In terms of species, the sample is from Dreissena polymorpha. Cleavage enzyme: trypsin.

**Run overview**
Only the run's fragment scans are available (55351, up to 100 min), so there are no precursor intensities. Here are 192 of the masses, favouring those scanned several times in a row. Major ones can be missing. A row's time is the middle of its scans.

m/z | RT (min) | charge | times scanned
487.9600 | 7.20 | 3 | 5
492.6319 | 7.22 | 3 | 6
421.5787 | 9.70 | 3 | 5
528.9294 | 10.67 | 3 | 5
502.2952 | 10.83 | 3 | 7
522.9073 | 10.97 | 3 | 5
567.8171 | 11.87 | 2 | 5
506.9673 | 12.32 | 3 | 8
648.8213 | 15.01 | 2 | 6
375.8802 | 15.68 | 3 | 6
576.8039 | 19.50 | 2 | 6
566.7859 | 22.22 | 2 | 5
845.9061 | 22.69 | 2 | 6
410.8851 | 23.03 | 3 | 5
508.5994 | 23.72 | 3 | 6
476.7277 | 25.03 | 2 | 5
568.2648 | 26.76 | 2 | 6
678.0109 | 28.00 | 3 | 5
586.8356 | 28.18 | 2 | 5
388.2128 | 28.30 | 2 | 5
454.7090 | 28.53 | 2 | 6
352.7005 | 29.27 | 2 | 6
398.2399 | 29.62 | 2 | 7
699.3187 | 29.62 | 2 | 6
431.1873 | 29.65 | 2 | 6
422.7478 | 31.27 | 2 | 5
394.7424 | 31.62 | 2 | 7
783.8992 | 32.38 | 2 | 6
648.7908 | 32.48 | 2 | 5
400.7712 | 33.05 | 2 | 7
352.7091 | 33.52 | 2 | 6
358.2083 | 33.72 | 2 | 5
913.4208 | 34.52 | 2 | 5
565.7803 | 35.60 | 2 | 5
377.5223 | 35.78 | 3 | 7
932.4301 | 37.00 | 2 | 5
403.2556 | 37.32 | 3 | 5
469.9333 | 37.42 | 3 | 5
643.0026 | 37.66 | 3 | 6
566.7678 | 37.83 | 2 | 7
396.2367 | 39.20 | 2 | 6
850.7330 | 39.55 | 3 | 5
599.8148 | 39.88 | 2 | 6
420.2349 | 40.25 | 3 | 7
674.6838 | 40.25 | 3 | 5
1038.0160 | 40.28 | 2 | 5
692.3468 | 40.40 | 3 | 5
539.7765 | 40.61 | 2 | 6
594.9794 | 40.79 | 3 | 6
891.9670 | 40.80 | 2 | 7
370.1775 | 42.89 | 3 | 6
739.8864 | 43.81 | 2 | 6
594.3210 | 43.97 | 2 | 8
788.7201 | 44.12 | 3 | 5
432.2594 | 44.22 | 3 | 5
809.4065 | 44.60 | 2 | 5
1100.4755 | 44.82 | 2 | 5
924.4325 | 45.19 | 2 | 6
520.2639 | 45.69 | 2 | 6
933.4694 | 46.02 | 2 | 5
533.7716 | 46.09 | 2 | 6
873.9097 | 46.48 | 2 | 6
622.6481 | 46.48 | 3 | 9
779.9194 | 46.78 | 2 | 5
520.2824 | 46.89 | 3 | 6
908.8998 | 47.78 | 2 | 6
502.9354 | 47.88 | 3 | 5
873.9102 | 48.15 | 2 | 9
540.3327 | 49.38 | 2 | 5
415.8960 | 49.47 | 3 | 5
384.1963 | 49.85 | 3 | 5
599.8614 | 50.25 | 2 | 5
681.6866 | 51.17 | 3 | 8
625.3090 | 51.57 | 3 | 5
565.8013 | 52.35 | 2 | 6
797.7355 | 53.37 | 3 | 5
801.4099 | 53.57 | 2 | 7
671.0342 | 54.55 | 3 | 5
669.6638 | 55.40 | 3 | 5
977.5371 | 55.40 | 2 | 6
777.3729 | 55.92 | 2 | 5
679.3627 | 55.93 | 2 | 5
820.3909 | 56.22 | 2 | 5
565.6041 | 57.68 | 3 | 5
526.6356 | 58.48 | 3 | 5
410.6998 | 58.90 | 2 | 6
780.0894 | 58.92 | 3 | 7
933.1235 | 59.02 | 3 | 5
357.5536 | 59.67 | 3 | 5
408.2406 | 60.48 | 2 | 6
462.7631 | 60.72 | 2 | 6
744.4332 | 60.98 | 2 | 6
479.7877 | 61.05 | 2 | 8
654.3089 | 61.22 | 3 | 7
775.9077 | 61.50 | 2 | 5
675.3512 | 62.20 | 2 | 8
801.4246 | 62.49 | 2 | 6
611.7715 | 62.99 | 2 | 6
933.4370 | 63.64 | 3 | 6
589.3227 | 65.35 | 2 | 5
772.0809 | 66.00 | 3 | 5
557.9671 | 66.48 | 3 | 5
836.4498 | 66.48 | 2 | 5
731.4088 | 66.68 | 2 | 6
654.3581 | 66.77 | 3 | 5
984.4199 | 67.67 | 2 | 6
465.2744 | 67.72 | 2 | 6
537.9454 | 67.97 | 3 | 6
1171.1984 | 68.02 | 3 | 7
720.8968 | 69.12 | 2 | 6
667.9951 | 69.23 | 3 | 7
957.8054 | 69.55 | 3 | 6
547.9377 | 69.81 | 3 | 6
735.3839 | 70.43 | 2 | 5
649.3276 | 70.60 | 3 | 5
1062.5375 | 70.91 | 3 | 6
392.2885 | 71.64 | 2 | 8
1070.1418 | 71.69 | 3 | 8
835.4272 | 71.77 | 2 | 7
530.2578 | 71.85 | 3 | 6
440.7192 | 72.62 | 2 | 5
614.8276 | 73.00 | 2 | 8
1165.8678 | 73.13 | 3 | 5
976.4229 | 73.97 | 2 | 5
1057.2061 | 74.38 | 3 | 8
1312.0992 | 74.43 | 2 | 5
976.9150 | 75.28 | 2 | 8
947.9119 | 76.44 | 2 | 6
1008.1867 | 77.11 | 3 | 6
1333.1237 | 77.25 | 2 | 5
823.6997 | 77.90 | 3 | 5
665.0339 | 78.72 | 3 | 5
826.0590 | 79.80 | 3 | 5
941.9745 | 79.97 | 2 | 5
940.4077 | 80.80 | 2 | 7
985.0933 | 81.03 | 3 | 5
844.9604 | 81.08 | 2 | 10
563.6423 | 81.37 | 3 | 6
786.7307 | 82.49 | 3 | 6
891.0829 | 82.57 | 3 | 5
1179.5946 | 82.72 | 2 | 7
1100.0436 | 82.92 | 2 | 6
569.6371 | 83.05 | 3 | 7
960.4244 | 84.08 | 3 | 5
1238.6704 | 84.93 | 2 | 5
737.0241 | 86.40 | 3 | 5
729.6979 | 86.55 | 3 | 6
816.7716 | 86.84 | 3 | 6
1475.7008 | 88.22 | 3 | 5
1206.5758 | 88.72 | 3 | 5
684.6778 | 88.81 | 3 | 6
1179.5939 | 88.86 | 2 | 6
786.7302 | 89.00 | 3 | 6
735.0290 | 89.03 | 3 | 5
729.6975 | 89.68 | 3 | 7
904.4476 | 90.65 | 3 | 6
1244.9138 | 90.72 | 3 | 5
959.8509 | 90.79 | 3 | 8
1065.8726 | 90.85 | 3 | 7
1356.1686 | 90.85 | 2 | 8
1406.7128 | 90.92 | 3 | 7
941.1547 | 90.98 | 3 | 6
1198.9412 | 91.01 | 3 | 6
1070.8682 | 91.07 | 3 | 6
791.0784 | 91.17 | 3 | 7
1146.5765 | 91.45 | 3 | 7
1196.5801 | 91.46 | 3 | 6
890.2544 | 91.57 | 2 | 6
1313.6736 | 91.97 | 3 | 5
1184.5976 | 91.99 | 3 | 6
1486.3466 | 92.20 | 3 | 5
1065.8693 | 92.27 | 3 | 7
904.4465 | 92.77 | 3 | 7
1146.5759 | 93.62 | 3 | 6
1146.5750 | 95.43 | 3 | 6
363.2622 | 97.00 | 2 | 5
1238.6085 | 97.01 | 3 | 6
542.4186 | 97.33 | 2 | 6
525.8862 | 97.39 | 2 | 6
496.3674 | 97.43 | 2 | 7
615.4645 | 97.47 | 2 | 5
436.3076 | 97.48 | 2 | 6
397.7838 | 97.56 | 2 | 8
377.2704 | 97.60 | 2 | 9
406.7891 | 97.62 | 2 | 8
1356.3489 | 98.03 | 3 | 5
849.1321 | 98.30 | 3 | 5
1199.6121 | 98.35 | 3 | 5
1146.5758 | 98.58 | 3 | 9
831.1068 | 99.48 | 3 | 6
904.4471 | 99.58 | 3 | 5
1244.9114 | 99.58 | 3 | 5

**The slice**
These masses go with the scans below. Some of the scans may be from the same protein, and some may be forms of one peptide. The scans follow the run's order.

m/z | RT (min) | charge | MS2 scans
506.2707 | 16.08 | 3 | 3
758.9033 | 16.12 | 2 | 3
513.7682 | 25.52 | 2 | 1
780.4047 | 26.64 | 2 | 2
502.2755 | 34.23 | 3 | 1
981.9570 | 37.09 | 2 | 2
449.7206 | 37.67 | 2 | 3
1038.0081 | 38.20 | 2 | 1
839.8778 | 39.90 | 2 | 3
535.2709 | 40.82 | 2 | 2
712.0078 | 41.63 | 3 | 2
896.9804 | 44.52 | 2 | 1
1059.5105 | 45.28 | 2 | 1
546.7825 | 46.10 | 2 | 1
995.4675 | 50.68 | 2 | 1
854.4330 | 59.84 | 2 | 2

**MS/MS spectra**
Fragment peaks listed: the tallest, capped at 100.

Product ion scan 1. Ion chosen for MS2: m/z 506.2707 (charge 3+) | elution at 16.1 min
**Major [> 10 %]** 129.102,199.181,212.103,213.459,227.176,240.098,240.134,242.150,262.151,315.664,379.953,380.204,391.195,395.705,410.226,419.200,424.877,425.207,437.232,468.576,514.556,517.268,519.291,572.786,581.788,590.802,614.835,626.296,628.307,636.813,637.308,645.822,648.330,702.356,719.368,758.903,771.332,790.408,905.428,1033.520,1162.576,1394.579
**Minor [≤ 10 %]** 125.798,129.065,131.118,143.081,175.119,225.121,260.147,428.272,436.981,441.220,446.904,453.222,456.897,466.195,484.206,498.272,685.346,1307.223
Peptide: LLQEKDAAEKESR
Posterior probability: 99%
Source protein: Myosin motor domain-containing protein (DPMN_026642, A0A9D4RDQ0)
Matched peaks:
199.181: a2
637.308: y11-NH3++
758.903: precursor++
636.813: y11-H2O++
905.428: y8
262.151: y2
790.408: y7
391.195: y3
519.291: y4
719.368: y6
581.788: y10++
395.705: y7++
648.330: y5
1033.520: y9
702.356: y12++
517.268: y9++
572.786: y10-H2O++
315.664: y5-H2O++
227.176: b2
242.150: int. LQ
1162.576: y10
645.822: y11++
468.576: y12+++
453.222: y8++
175.119: y1
260.147: y4++
143.081: int. AA

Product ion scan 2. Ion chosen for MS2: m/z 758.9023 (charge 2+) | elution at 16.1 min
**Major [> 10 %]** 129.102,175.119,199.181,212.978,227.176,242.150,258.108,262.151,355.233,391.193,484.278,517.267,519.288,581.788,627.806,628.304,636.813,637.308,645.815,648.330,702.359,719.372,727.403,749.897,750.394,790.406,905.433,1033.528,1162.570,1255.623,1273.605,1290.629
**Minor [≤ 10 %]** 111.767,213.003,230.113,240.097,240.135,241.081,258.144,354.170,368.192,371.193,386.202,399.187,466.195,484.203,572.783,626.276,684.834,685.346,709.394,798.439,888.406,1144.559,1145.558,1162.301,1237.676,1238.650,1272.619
The same neutral mass as scan 1, at another charge and at about the same time. Shared peaks include that scan's y7, y8, y9, y9++, y10, y10++, y11++ and y12++.
Peptide: LLQEKDAAEKESR
Posterior probability: 99%
Source protein: Myosin motor domain-containing protein (DPMN_026642, A0A9D4RDQ0)
Matched peaks:
905.433: y8
637.308: y11-NH3++
1033.528: y9
1162.570: y10
790.406: y7
262.151: y2
199.181: a2
636.813: y11-H2O++
702.359: y12++
645.815: y11++
1290.629: y11
227.176: b2
355.233: b3
719.372: y6
258.108: int. QE
519.288: y4
648.330: y5
242.150: int. LQ
750.394: precursor-NH3++
175.119: y1
391.193: y3
1273.605: y11-NH3
749.897: precursor-H2O++
517.267: y9++
484.278: b4
727.403: b6
581.788: y10++
888.406: y8-NH3
368.192: int. QEK-H2O
240.097: int. QE-H2O
1145.558: y10-NH3
798.439: b7
572.783: y10-H2O++
230.113: int. QE-CO
240.135: int. EK-H2O
709.394: b6-H2O
1144.559: y10-H2O
1272.619: y11-H2O
386.202: int. QEK
258.144: int. EK
371.193: int. LQE

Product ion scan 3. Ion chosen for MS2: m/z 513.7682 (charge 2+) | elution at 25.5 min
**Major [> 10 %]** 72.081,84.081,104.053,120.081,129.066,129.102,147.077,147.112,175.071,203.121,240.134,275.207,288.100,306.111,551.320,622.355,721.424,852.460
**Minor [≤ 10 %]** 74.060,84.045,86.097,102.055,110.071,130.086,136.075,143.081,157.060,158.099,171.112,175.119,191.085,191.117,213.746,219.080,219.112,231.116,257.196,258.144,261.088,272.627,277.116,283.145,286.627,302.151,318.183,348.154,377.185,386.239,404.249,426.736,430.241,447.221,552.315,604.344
Peptide: SSMVAFEKK
Posterior probability: 99%
Source protein: Myosin motor domain-containing protein (DPMN_026642, A0A9D4RDQ0)
Matched peaks:
104.053: Imm-M
129.102: y1-H2O
622.355: y5
288.100: b3-H2O
721.424: y6
275.207: y2
147.077: a2
84.081: Imm-K-NH3
175.071: b2
120.081: Imm-F
203.121: int. MV-CO
240.134: int. EK-H2O
147.112: y1
551.320: y4
852.460: y7
306.111: b3
72.081: Imm-V
102.055: Imm-E
219.112: int. AF
348.154: int. AFE
191.085: int. SM-CO
386.239: y3-H2O
130.086: y1-NH3
84.045: Imm-E-H2O
277.116: int. FE
219.080: int. SM
404.249: y3
258.144: int. EK
257.196: y2-H2O
191.117: int. AF-CO
231.116: int. MV
604.344: y5-H2O
318.183: int. VAF
302.151: int. MVA
171.112: int. VA
157.060: b2-H2O
447.221: int. VAFE
426.736: y7++

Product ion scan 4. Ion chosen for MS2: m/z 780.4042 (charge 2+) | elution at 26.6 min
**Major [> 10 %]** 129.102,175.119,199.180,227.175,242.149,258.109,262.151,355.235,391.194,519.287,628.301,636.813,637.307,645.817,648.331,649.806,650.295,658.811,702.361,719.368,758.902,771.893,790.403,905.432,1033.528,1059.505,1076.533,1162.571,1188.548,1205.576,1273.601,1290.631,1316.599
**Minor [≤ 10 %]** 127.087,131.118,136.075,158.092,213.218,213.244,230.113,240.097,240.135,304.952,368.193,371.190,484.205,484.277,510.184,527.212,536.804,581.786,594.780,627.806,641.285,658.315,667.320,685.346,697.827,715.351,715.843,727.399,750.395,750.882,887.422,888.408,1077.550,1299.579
Against scan 1, this peptide measures about 43.00 Da heavier. Shared peaks include scan 1's y1, y2, y3, y4, y5, y6, y7 and y8. Shifted by that mass, divided by the ion's charge: that scan's y9 to 1076.533, y10 to 1205.576, y11++ to 667.320.
Peptide: LLQEK(carb)DAAEKESR
Posterior probability: 90%
Source protein: Myosin motor domain-containing protein (DPMN_026642, A0A9D4RDQ0)
Matched peaks:
905.432: y8
790.403: y7
199.180: a2
262.151: y2
519.287: y4
719.368: y6
1188.548: y10-NH3
227.175: b2
648.331: y5
658.811: y11-NH3++
771.893: precursor-NH3++
355.235: b3
1059.505: y9-NH3
391.194: y3
1316.599: y11-NH3
1076.533: y9
258.109: int. QE
175.119: y1
242.149: int. LQ
1205.576: y10
715.351: y12-NH3++
484.277: b4
658.315: y11-H2O++
371.190: int. LQE
230.113: int. QE-CO
240.097: int. QE-H2O
888.408: y8-NH3
667.320: y11++
594.780: y10-NH3++
887.422: y8-H2O
158.092: y1-NH3

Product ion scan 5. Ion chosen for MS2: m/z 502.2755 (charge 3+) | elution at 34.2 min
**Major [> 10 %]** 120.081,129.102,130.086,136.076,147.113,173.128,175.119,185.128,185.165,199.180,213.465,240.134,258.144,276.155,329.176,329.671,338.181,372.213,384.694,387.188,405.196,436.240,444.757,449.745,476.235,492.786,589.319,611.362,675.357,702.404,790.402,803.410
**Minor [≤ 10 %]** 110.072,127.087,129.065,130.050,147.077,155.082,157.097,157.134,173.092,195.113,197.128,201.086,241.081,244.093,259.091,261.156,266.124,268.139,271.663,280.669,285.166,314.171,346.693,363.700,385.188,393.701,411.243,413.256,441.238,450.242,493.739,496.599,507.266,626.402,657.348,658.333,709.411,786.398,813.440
Peptide: QRKFDQLLAEEK
Posterior probability: 99%
Source protein: Myosin motor domain-containing protein (DPMN_026642, A0A9D4RDQ0)
Matched peaks:
129.102: y1-H2O
258.144: y2-H2O
589.319: y5
147.113: y1
130.086: y1-NH3
120.081: Imm-F
476.235: y4
276.155: y2
675.357: b5
387.188: y3-H2O
329.176: b5-H2O++
185.128: int. LA
702.404: y6
338.181: b5++
405.196: y3
329.671: b5-NH3++
449.745: b7-H2O++
803.410: b6
201.086: int. AE
658.333: b5-NH3
450.242: b7-NH3++
268.139: b2-NH3
813.440: y7-NH3
314.171: int. LAE
241.081: int. EE-H2O
393.701: b6-NH3++
271.663: b4-H2O++
413.256: b3
496.599: precursor-NH3+++
786.398: b6-NH3
173.092: int. AE-CO
157.134: int. LA-CO
259.091: int. EE
657.348: b5-H2O
280.669: b4++
285.166: b2
244.093: int. DQ

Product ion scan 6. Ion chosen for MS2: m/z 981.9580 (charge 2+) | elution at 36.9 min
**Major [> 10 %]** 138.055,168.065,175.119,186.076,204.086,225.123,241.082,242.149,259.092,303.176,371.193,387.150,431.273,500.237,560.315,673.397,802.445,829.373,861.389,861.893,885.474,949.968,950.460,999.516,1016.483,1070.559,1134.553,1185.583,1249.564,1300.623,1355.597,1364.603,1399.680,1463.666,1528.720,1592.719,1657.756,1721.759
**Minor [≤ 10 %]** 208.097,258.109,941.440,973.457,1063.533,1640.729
Peptide: LQEEVDDANM(ox)ELEKQR
Posterior probability: 99%
Source protein: Myosin motor domain-containing protein (DPMN_026642, A0A9D4RDQ0)
Matched peaks:
242.149: b2
1364.603: y11
1399.680: y12-CH4SO
371.193: b3
1134.553: y9
1070.559: y9-CH4SO
431.273: y3
1249.564: y10
1185.583: y10-CH4SO
175.119: y1
1721.759: y14
1657.756: y14-CH4SO
225.123: b2-NH3
303.176: y2
500.237: b4
560.315: y4
1463.666: y12
999.516: y8-CH4SO
259.092: int. EE
1528.720: y13-CH4SO
802.445: y6
241.082: int. EE-H2O
1592.719: y13
861.893: y14++ isotope
387.150: int. QEE
673.397: y5
885.474: y7-CH4SO
861.389: y14++
973.457: precursor-NH3++
1063.533: y8
258.109: int. QE

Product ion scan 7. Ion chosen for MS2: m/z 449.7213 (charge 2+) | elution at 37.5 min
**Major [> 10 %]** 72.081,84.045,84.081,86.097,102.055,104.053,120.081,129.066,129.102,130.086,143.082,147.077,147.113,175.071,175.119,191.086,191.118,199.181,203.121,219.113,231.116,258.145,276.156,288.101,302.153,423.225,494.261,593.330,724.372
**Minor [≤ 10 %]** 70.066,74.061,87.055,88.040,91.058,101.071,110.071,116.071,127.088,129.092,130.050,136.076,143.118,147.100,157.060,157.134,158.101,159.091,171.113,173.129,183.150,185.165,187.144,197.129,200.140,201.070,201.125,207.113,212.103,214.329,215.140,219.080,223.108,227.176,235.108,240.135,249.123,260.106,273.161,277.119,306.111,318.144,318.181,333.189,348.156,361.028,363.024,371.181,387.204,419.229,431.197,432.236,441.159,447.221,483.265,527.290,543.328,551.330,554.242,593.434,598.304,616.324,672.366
Compared with scan 3, this peptide measures about 128.09 Da lighter. The peaks in common include that scan's b2, b3 and y1. Shifted by that mass: scan 3's y3 to 276.156 (y2 here), y4 to 423.225 (y3 here), y5 to 494.261 (y4 here), y6 to 593.330 (y5 here), y7 to 724.372 (y6 here).
Peptide: SSMVAFEK
Posterior probability: 99%
Source protein: Myosin motor domain-containing protein (DPMN_026642, A0A9D4RDQ0)
Matched peaks:
104.053: Imm-M
147.077: a2
494.261: y4
593.330: y5
129.102: y1-H2O
102.055: Imm-E
147.113: y1
175.071: b2
423.225: y3
258.145: y2-H2O
120.081: Imm-F
203.121: int. MV-CO
84.081: Imm-K-NH3
72.081: Imm-V
276.156: y2
724.372: y6
219.113: int. AF
302.153: int. MVA
288.101: b3-H2O
130.086: y1-NH3
84.045: Imm-E-H2O
231.116: int. MV
191.118: int. AF-CO
191.086: int. SM-CO
318.181: int. VAF
277.119: int. FE
143.118: int. VA-CO
348.156: int. AFE
219.080: int. SM
171.113: int. VA
249.123: int. FE-CO
157.060: b2-H2O
306.111: b3
447.221: int. VAFE
201.070: int. SM-H2O

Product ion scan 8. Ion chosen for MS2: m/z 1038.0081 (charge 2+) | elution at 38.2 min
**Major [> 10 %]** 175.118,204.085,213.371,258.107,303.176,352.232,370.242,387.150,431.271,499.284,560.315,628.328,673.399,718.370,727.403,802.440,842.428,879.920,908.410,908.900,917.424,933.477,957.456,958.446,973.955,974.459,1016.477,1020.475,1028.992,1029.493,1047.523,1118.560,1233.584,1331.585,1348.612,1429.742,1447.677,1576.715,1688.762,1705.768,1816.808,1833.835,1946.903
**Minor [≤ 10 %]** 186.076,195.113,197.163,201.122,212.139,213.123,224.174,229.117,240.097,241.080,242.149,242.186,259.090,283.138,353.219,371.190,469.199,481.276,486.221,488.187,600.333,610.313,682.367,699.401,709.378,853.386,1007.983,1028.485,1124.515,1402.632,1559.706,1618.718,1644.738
Against scan 6, the neutral mass is about 112.10 Da heavier. Recurring here: scan 6's y1, y2, y3, y4, y5 and y6. Moved by the same mass, divided by the ion's charge: that scan's y14 to 1833.835 (y15 here), y14++ to 917.424 (y15++ here).
Peptide: KLQEEVDDANMELEKQR
Posterior probability: 99%
Source protein: Myosin motor domain-containing protein (DPMN_026642, A0A9D4RDQ0)
Matched peaks:
1348.612: y11
1118.560: y9
1029.493: precursor-NH3++
1447.677: y12
1233.584: y10
1705.768: y14
175.118: y1
1576.715: y13
1047.523: y8
673.399: y5
908.900: y15-NH3++
431.271: y3
842.428: b7
957.456: b8
1028.992: precursor-H2O++
727.403: b6
802.440: y6
917.424: y15++
560.315: y4
933.477: y7
370.242: b3
352.232: b3-H2O
974.459: y16++ isotope
628.328: b5
387.150: int. QEE
1816.808: y15-NH3
303.176: y2
908.410: y15-H2O++
1331.585: y11-NH3
1946.903: y16
258.107: int. QE
973.955: y16++
1833.835: y15
499.284: b4
699.401: a6
371.190: int. LQE
353.219: b3-NH3
1559.706: y13-NH3
242.149: int. LQ
1028.485: b9
242.186: b2
241.080: int. EE-H2O
853.386: y14++
610.313: b5-H2O
201.122: int. EV-CO
259.090: int. EE
1644.738: b14
1124.515: b10-H2O
486.221: int. QEEV
709.378: b6-H2O
600.333: a5
229.117: int. EV
481.276: b4-H2O
240.097: int. QE-H2O
224.174: b2-H2O

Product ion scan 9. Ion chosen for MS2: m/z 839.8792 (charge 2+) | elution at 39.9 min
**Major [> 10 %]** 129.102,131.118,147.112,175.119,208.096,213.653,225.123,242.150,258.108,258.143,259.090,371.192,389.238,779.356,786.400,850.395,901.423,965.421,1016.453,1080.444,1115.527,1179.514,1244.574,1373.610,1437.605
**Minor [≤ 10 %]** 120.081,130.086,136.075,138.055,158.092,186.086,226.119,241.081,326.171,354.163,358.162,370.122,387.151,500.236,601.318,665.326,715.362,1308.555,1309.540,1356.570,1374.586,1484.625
Compared with scan 6, this peptide measures about 284.16 Da lighter. Recurring here: scan 6's b2, b3 and b4. Shifted by that mass: scan 6's y3 to 147.112 (y1 here), y5 to 389.238 (y3 here), y9 to 850.395 (y7 here), y10 to 965.421 (y8 here), y11 to 1080.444 (y9 here).
Peptide: LQEEVDDANM(ox)ELEK
Posterior probability: 99%
Source protein: Myosin motor domain-containing protein (DPMN_026642, A0A9D4RDQ0)
Matched peaks:
242.150: b2
1080.444: y9
225.123: b2-NH3
1016.453: y9-CH4SO
129.102: y1-H2O
1437.605: y12
850.395: y7
1179.514: y10
147.112: y1
779.356: y6
258.108: int. QE
965.421: y8
371.192: b3
1373.610: y12-CH4SO
259.090: int. EE
901.423: y8-CH4SO
389.238: y3
258.143: y2-H2O
786.400: y7-CH4SO
601.318: y5-CH4SO
358.162: int. EEV
241.081: int. EE-H2O
1308.555: y11
715.362: y6-CH4SO
130.086: y1-NH3
186.086: int. AN
387.151: int. QEE
158.092: int. AN-CO
500.236: b4
354.163: b3-NH3

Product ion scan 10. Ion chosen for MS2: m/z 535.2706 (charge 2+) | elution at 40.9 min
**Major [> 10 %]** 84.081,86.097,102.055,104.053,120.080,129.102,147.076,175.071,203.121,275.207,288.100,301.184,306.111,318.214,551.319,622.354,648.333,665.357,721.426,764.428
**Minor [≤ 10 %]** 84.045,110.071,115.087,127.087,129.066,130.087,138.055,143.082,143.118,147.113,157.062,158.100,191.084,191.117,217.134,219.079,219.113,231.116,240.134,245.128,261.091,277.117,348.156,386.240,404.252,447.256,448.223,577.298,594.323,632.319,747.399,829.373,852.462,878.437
Compared with scan 3, the neutral mass is about 43.00 Da heavier. Shared peaks include scan 3's b2, b3 and y1. Shifted by that mass: that scan's y2 to 318.214, y3 to 447.256, y4 to 594.323, y5 to 665.357, y6 to 764.428.
Peptide: SSMVAFEK(carb)K
Posterior probability: 80%
Source protein: Myosin motor domain-containing protein (DPMN_026642, A0A9D4RDQ0), if the peptide is right
Matched peaks:
104.053: Imm-M
288.100: b3-H2O
129.102: y1-H2O
203.121: int. MV-CO
665.357: y5
648.333: y5-NH3
175.071: b2
147.076: a2
306.111: b3
84.081: Imm-K-NH3
318.214: y2
102.055: Imm-E
301.184: y2-NH3
764.428: y6
120.080: Imm-F
747.399: y6-NH3
594.323: y4
219.113: int. AF
147.113: y1
231.116: int. MV
577.298: y4-NH3
84.045: Imm-E-H2O
348.156: int. AFE
130.087: y1-NH3
219.079: int. SM
277.117: int. FE
157.062: b2-H2O
878.437: y7-NH3
191.117: int. AF-CO
447.256: y3
191.084: int. SM-CO

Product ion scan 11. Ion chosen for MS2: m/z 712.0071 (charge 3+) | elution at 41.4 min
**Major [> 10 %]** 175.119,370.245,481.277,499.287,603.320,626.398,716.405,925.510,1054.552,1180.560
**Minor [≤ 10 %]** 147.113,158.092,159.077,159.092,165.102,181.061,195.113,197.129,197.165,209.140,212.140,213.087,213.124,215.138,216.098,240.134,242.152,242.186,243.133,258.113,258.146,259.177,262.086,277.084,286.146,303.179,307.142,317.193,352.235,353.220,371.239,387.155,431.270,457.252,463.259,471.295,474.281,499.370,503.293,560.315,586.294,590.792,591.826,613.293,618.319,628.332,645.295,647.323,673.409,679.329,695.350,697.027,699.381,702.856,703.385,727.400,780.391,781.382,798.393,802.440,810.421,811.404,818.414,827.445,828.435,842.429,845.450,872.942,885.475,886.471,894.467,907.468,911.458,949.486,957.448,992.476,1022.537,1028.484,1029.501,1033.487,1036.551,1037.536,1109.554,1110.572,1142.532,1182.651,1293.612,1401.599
Compared with scan 8, this peptide measures about 59.00 Da heavier. The peaks in common include scan 8's b4, b5, b6, b7, b8, b9, y1 and y2. Shifted by that mass: that scan's y7 to 992.476.
Peptide: KLQEEVDDANM(ox)ELEK(carb)QR
Posterior probability: 90%
Source protein: Myosin motor domain-containing protein (DPMN_026642, A0A9D4RDQ0)
Matched peaks:
499.287: b4
175.119: y1
370.245: b3
481.277: b4-H2O
603.320: y4
716.405: y5
828.435: y6-NH3
242.186: b2
957.448: b8
586.294: y4-NH3
699.381: y5-NH3
1028.484: b9
474.281: y3
845.450: y6
303.179: y2
727.400: b6
1142.532: b10
842.429: b7
471.295: a4
457.252: y3-NH3
628.332: b5
286.146: y2-NH3
352.235: b3-H2O
645.295: b11++
992.476: y7
158.092: y1-NH3
353.220: b3-NH3
1401.599: b12-NH3
827.445: y6-H2O

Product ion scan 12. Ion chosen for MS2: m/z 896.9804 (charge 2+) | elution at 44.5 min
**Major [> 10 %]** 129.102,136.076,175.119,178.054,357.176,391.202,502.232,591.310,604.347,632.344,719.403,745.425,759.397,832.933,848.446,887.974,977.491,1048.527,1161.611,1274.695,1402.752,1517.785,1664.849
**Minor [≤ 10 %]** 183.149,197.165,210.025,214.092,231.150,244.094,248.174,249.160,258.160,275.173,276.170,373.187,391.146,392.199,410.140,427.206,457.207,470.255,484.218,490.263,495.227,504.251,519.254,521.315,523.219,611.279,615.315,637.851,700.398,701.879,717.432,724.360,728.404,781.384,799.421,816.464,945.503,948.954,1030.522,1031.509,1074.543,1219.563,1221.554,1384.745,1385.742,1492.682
Peptide: KFDQLLAEEKTVSER
Posterior probability: 99%
Source protein: Myosin motor domain-containing protein (DPMN_026642, A0A9D4RDQ0)
Matched peaks:
1048.527: y9
1161.611: y10
1274.695: y11
977.491: y8
391.202: b3
1402.752: b12
848.446: y7
175.119: y1
1517.785: y13
719.403: y6
887.974: precursor-H2O++
591.310: y5
604.347: a5
357.176: int. DQL
759.397: y13++
832.933: y14++
745.425: b6
1664.849: y14
502.232: b4-NH3
632.344: b5
244.094: int. DQ
615.315: b5-NH3
717.432: a6
816.464: b7
490.263: y4
1385.742: b12-NH3
728.404: b6-NH3
276.170: b2
945.503: b8
1384.745: b12-H2O
519.254: b4
1030.522: y9-H2O
373.187: b3-H2O
248.174: a2
1074.543: b9
637.851: y11++
1031.509: y9-NH3
701.879: b12++
258.160: b2-H2O

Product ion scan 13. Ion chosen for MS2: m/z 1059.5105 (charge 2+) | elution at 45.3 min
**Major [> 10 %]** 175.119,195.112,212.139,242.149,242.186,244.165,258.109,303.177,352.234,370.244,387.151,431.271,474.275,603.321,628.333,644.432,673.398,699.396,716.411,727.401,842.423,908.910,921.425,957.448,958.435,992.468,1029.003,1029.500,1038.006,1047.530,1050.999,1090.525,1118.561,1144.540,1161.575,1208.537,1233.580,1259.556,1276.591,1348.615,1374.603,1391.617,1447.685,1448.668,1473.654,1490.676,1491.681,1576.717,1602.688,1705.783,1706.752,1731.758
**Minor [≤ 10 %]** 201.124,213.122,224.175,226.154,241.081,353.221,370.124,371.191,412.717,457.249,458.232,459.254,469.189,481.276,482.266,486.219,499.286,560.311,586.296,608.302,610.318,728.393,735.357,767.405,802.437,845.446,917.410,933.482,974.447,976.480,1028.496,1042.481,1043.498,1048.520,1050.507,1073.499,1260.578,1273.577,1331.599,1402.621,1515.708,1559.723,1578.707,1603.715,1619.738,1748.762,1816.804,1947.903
Compared with scan 11, this peptide measures about 15.99 Da lighter. Recurring here: scan 11's b8, b9, y1, y2, y3, y4, y5 and y6. Shifted by that mass: that scan's y7 to 976.480.
Peptide: KLQEEVDDANMELEK(carb)QR
Posterior probability: 90%
Source protein: Myosin motor domain-containing protein (DPMN_026642, A0A9D4RDQ0)
Matched peaks:
1050.999: precursor-NH3++
1391.617: y11
175.119: y1
842.423: b7
1374.603: y11-NH3
957.448: b8
727.401: b6
1161.575: y9
370.244: b3
1276.591: y10
1144.540: y9-NH3
387.151: int. QEE
352.234: b3-H2O
474.275: y3
242.186: b2
258.109: int. QE
1731.758: y14-NH3
303.177: y2
628.333: b5
603.321: y4
1259.556: y10-NH3
716.411: y5
1491.681: y12 isotope
242.149: int. LQ
1490.676: y12
1473.654: y12-NH3
1090.525: y8
1602.688: y13-NH3
499.286: b4
1619.738: y13
845.446: y6
371.191: int. LQE
481.276: b4-H2O
976.480: y7
1402.621: b12
457.249: y3-NH3
486.219: int. QEEV
610.318: b5-H2O
1028.496: b9
1050.507: precursor-H2O++
1748.762: y14
1073.499: y8-NH3
482.266: b4-NH3
1273.577: b11
1515.708: b13
224.175: b2-H2O
586.296: y4-NH3
353.221: b3-NH3

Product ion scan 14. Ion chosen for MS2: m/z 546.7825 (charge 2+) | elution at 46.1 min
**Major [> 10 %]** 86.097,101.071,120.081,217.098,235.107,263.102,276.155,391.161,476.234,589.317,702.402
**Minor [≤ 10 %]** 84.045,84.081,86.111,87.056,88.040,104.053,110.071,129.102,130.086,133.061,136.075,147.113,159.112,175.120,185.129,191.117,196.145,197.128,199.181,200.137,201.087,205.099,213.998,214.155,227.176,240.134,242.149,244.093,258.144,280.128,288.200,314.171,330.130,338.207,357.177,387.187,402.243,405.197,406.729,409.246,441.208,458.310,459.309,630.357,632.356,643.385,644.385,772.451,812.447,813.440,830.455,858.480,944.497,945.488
Against scan 5, this peptide measures about 412.25 Da lighter. Shared peaks include scan 5's y1, y2, y3, y4, y5 and y6. Shifted by that mass: that scan's b5 to 263.102 (b2 here), b6 to 391.161 (b3 here).
Peptide: FDQLLAEEK
Posterior probability: 99%
Source protein: Myosin motor domain-containing protein (DPMN_026642, A0A9D4RDQ0)
Matched peaks:
120.081: Imm-F
476.234: y4
101.071: Imm-Q
589.317: y5
86.097: Imm-L/I
235.107: a2
276.155: y2
702.402: y6
263.102: b2
391.161: b3
258.144: y2-H2O
945.488: y8
387.187: y3-H2O
129.102: y1-H2O
147.113: y1
813.440: y7-NH3
84.045: Imm-E-H2O
406.729: y7-H2O++
405.197: y3
244.093: int. DQ
357.177: int. DQL
84.081: Imm-K-NH3
201.087: int. AE
830.455: y7
314.171: int. LAE
185.129: int. LA
214.155: int. QL-CO
330.130: int. AEE
130.086: y1-NH3
812.447: y7-H2O
88.040: Imm-D
199.181: int. LL-CO
227.176: int. LL
242.149: int. QL

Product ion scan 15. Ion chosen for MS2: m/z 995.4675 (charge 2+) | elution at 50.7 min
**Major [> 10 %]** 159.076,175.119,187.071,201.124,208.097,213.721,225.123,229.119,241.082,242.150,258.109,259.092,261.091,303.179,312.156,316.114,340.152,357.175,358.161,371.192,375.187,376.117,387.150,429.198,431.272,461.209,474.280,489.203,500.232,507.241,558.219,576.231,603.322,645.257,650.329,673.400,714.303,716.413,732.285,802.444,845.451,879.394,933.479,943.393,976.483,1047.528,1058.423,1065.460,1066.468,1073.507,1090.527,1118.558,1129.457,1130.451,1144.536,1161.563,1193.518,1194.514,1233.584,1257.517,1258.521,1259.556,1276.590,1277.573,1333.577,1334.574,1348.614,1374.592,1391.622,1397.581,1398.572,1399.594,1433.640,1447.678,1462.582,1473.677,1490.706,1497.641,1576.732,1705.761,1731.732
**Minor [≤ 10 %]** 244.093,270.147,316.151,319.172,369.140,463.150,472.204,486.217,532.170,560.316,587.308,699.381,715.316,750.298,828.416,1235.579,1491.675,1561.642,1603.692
Relative to scan 13, the neutral mass is about 128.09 Da lighter. Shared peaks include that scan's y5, y6, y7, y8, y9, y10, y11 and y12. Moved by the same mass: that scan's b3 to 242.150 (b2 here), b4 to 371.192 (b3 here).
Peptide: LQEEVDDANMELEK(carb)QR
Posterior probability: 80%
Source protein: Myosin motor domain-containing protein (DPMN_026642, A0A9D4RDQ0), if the peptide is right
Matched peaks:
242.150: b2
1374.592: y11-NH3
371.192: b3
175.119: y1
1391.622: y11
225.123: b2-NH3
500.232: b4
474.280: y3
716.413: y5
1161.563: y9
603.322: y4
1090.527: y8
1259.556: y10-NH3
358.161: int. EEV
1731.732: y14-NH3
303.179: y2
387.150: int. QEE
845.451: y6
1258.521: b11-NH3 isotope
976.483: y7
340.152: int. EEV-H2O
1473.677: y12-NH3
1490.706: y12
1276.590: y10
1144.536: y9-NH3
1073.507: y8-NH3
1257.517: b11-NH3
828.416: y6-NH3
486.217: int. QEEV
369.140: int. QEE-H2O
699.381: y5-NH3

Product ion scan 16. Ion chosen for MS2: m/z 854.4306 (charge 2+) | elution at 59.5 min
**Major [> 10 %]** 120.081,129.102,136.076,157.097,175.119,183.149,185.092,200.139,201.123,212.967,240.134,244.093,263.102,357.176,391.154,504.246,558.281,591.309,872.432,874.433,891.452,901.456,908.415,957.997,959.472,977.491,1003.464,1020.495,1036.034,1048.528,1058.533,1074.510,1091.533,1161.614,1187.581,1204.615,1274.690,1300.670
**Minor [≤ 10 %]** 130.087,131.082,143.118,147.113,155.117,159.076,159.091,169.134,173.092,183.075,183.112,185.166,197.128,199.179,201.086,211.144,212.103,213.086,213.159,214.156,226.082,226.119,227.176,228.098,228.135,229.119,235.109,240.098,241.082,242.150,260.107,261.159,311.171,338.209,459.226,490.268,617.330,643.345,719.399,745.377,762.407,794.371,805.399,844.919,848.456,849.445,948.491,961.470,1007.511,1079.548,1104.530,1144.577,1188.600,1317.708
Against scan 14, the neutral mass is about 615.30 Da heavier. The peaks in common include that scan's b2. Shifted by that mass: scan 14's y1 to 762.407 (y6 here), y2 to 891.452 (y7 here), y3 to 1020.495 (y8 here), y4 to 1091.533 (y9 here), y5 to 1204.615 (y10 here).
Peptide: FDQLLAEEK(carb)TVSER
Posterior probability: 90%
Source protein: Myosin motor domain-containing protein (DPMN_026642, A0A9D4RDQ0)
Matched peaks:
1091.533: y9
175.119: y1
1074.510: y9-NH3
120.081: Imm-F
1187.581: y10-NH3
1003.464: y8-NH3
1204.615: y10
591.309: y5
504.246: b4
357.176: int. DQL
874.433: y7-NH3
891.452: y7
1020.495: y8
263.102: b2
1300.670: y11-NH3
762.407: y6
1317.708: y11
235.109: a2
617.330: b5
745.377: y6-NH3

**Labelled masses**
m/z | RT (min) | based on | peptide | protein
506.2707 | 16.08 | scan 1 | LLQEKDAAEKESR | Myosin motor domain-containing protein (A0A9D4RDQ0)
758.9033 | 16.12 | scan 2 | LLQEKDAAEKESR | Myosin motor domain-containing protein (A0A9D4RDQ0)
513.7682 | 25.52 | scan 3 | SSMVAFEKK | Myosin motor domain-containing protein (A0A9D4RDQ0)
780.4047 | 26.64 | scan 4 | LLQEK(carb)DAAEKESR | Myosin motor domain-containing protein (A0A9D4RDQ0)
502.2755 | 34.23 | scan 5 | QRKFDQLLAEEK | Myosin motor domain-containing protein (A0A9D4RDQ0)
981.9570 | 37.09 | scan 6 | LQEEVDDANM(ox)ELEKQR | Myosin motor domain-containing protein (A0A9D4RDQ0)
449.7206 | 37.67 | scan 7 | SSMVAFEK | Myosin motor domain-containing protein (A0A9D4RDQ0)
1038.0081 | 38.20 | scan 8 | KLQEEVDDANMELEKQR | Myosin motor domain-containing protein (A0A9D4RDQ0)
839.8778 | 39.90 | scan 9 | LQEEVDDANM(ox)ELEK | Myosin motor domain-containing protein (A0A9D4RDQ0)
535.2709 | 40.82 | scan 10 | SSMVAFEK(carb)K (uncertain) | Myosin motor domain-containing protein (A0A9D4RDQ0), if the peptide is right
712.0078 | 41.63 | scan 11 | KLQEEVDDANM(ox)ELEK(carb)QR | Myosin motor domain-containing protein (A0A9D4RDQ0)
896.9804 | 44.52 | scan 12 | KFDQLLAEEKTVSER | Myosin motor domain-containing protein (A0A9D4RDQ0)
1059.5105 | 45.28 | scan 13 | KLQEEVDDANMELEK(carb)QR | Myosin motor domain-containing protein (A0A9D4RDQ0)
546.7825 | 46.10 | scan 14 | FDQLLAEEK | Myosin motor domain-containing protein (A0A9D4RDQ0)
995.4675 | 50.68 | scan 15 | LQEEVDDANMELEK(carb)QR (uncertain) | Myosin motor domain-containing protein (A0A9D4RDQ0), if the peptide is right
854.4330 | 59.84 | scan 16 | FDQLLAEEK(carb)TVSER | Myosin motor domain-containing protein (A0A9D4RDQ0)

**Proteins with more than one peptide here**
- Scans 1, 2, 3, 4, 5, 6, 7, 8, 9, 11, 12, 13, 14 and 16: 10 peptides of Myosin motor domain-containing protein (DPMN_026642, A0A9D4RDQ0). These scans cover residues 1317-1372 of its 1856 residues. Scans 10 and 15 may belong here too.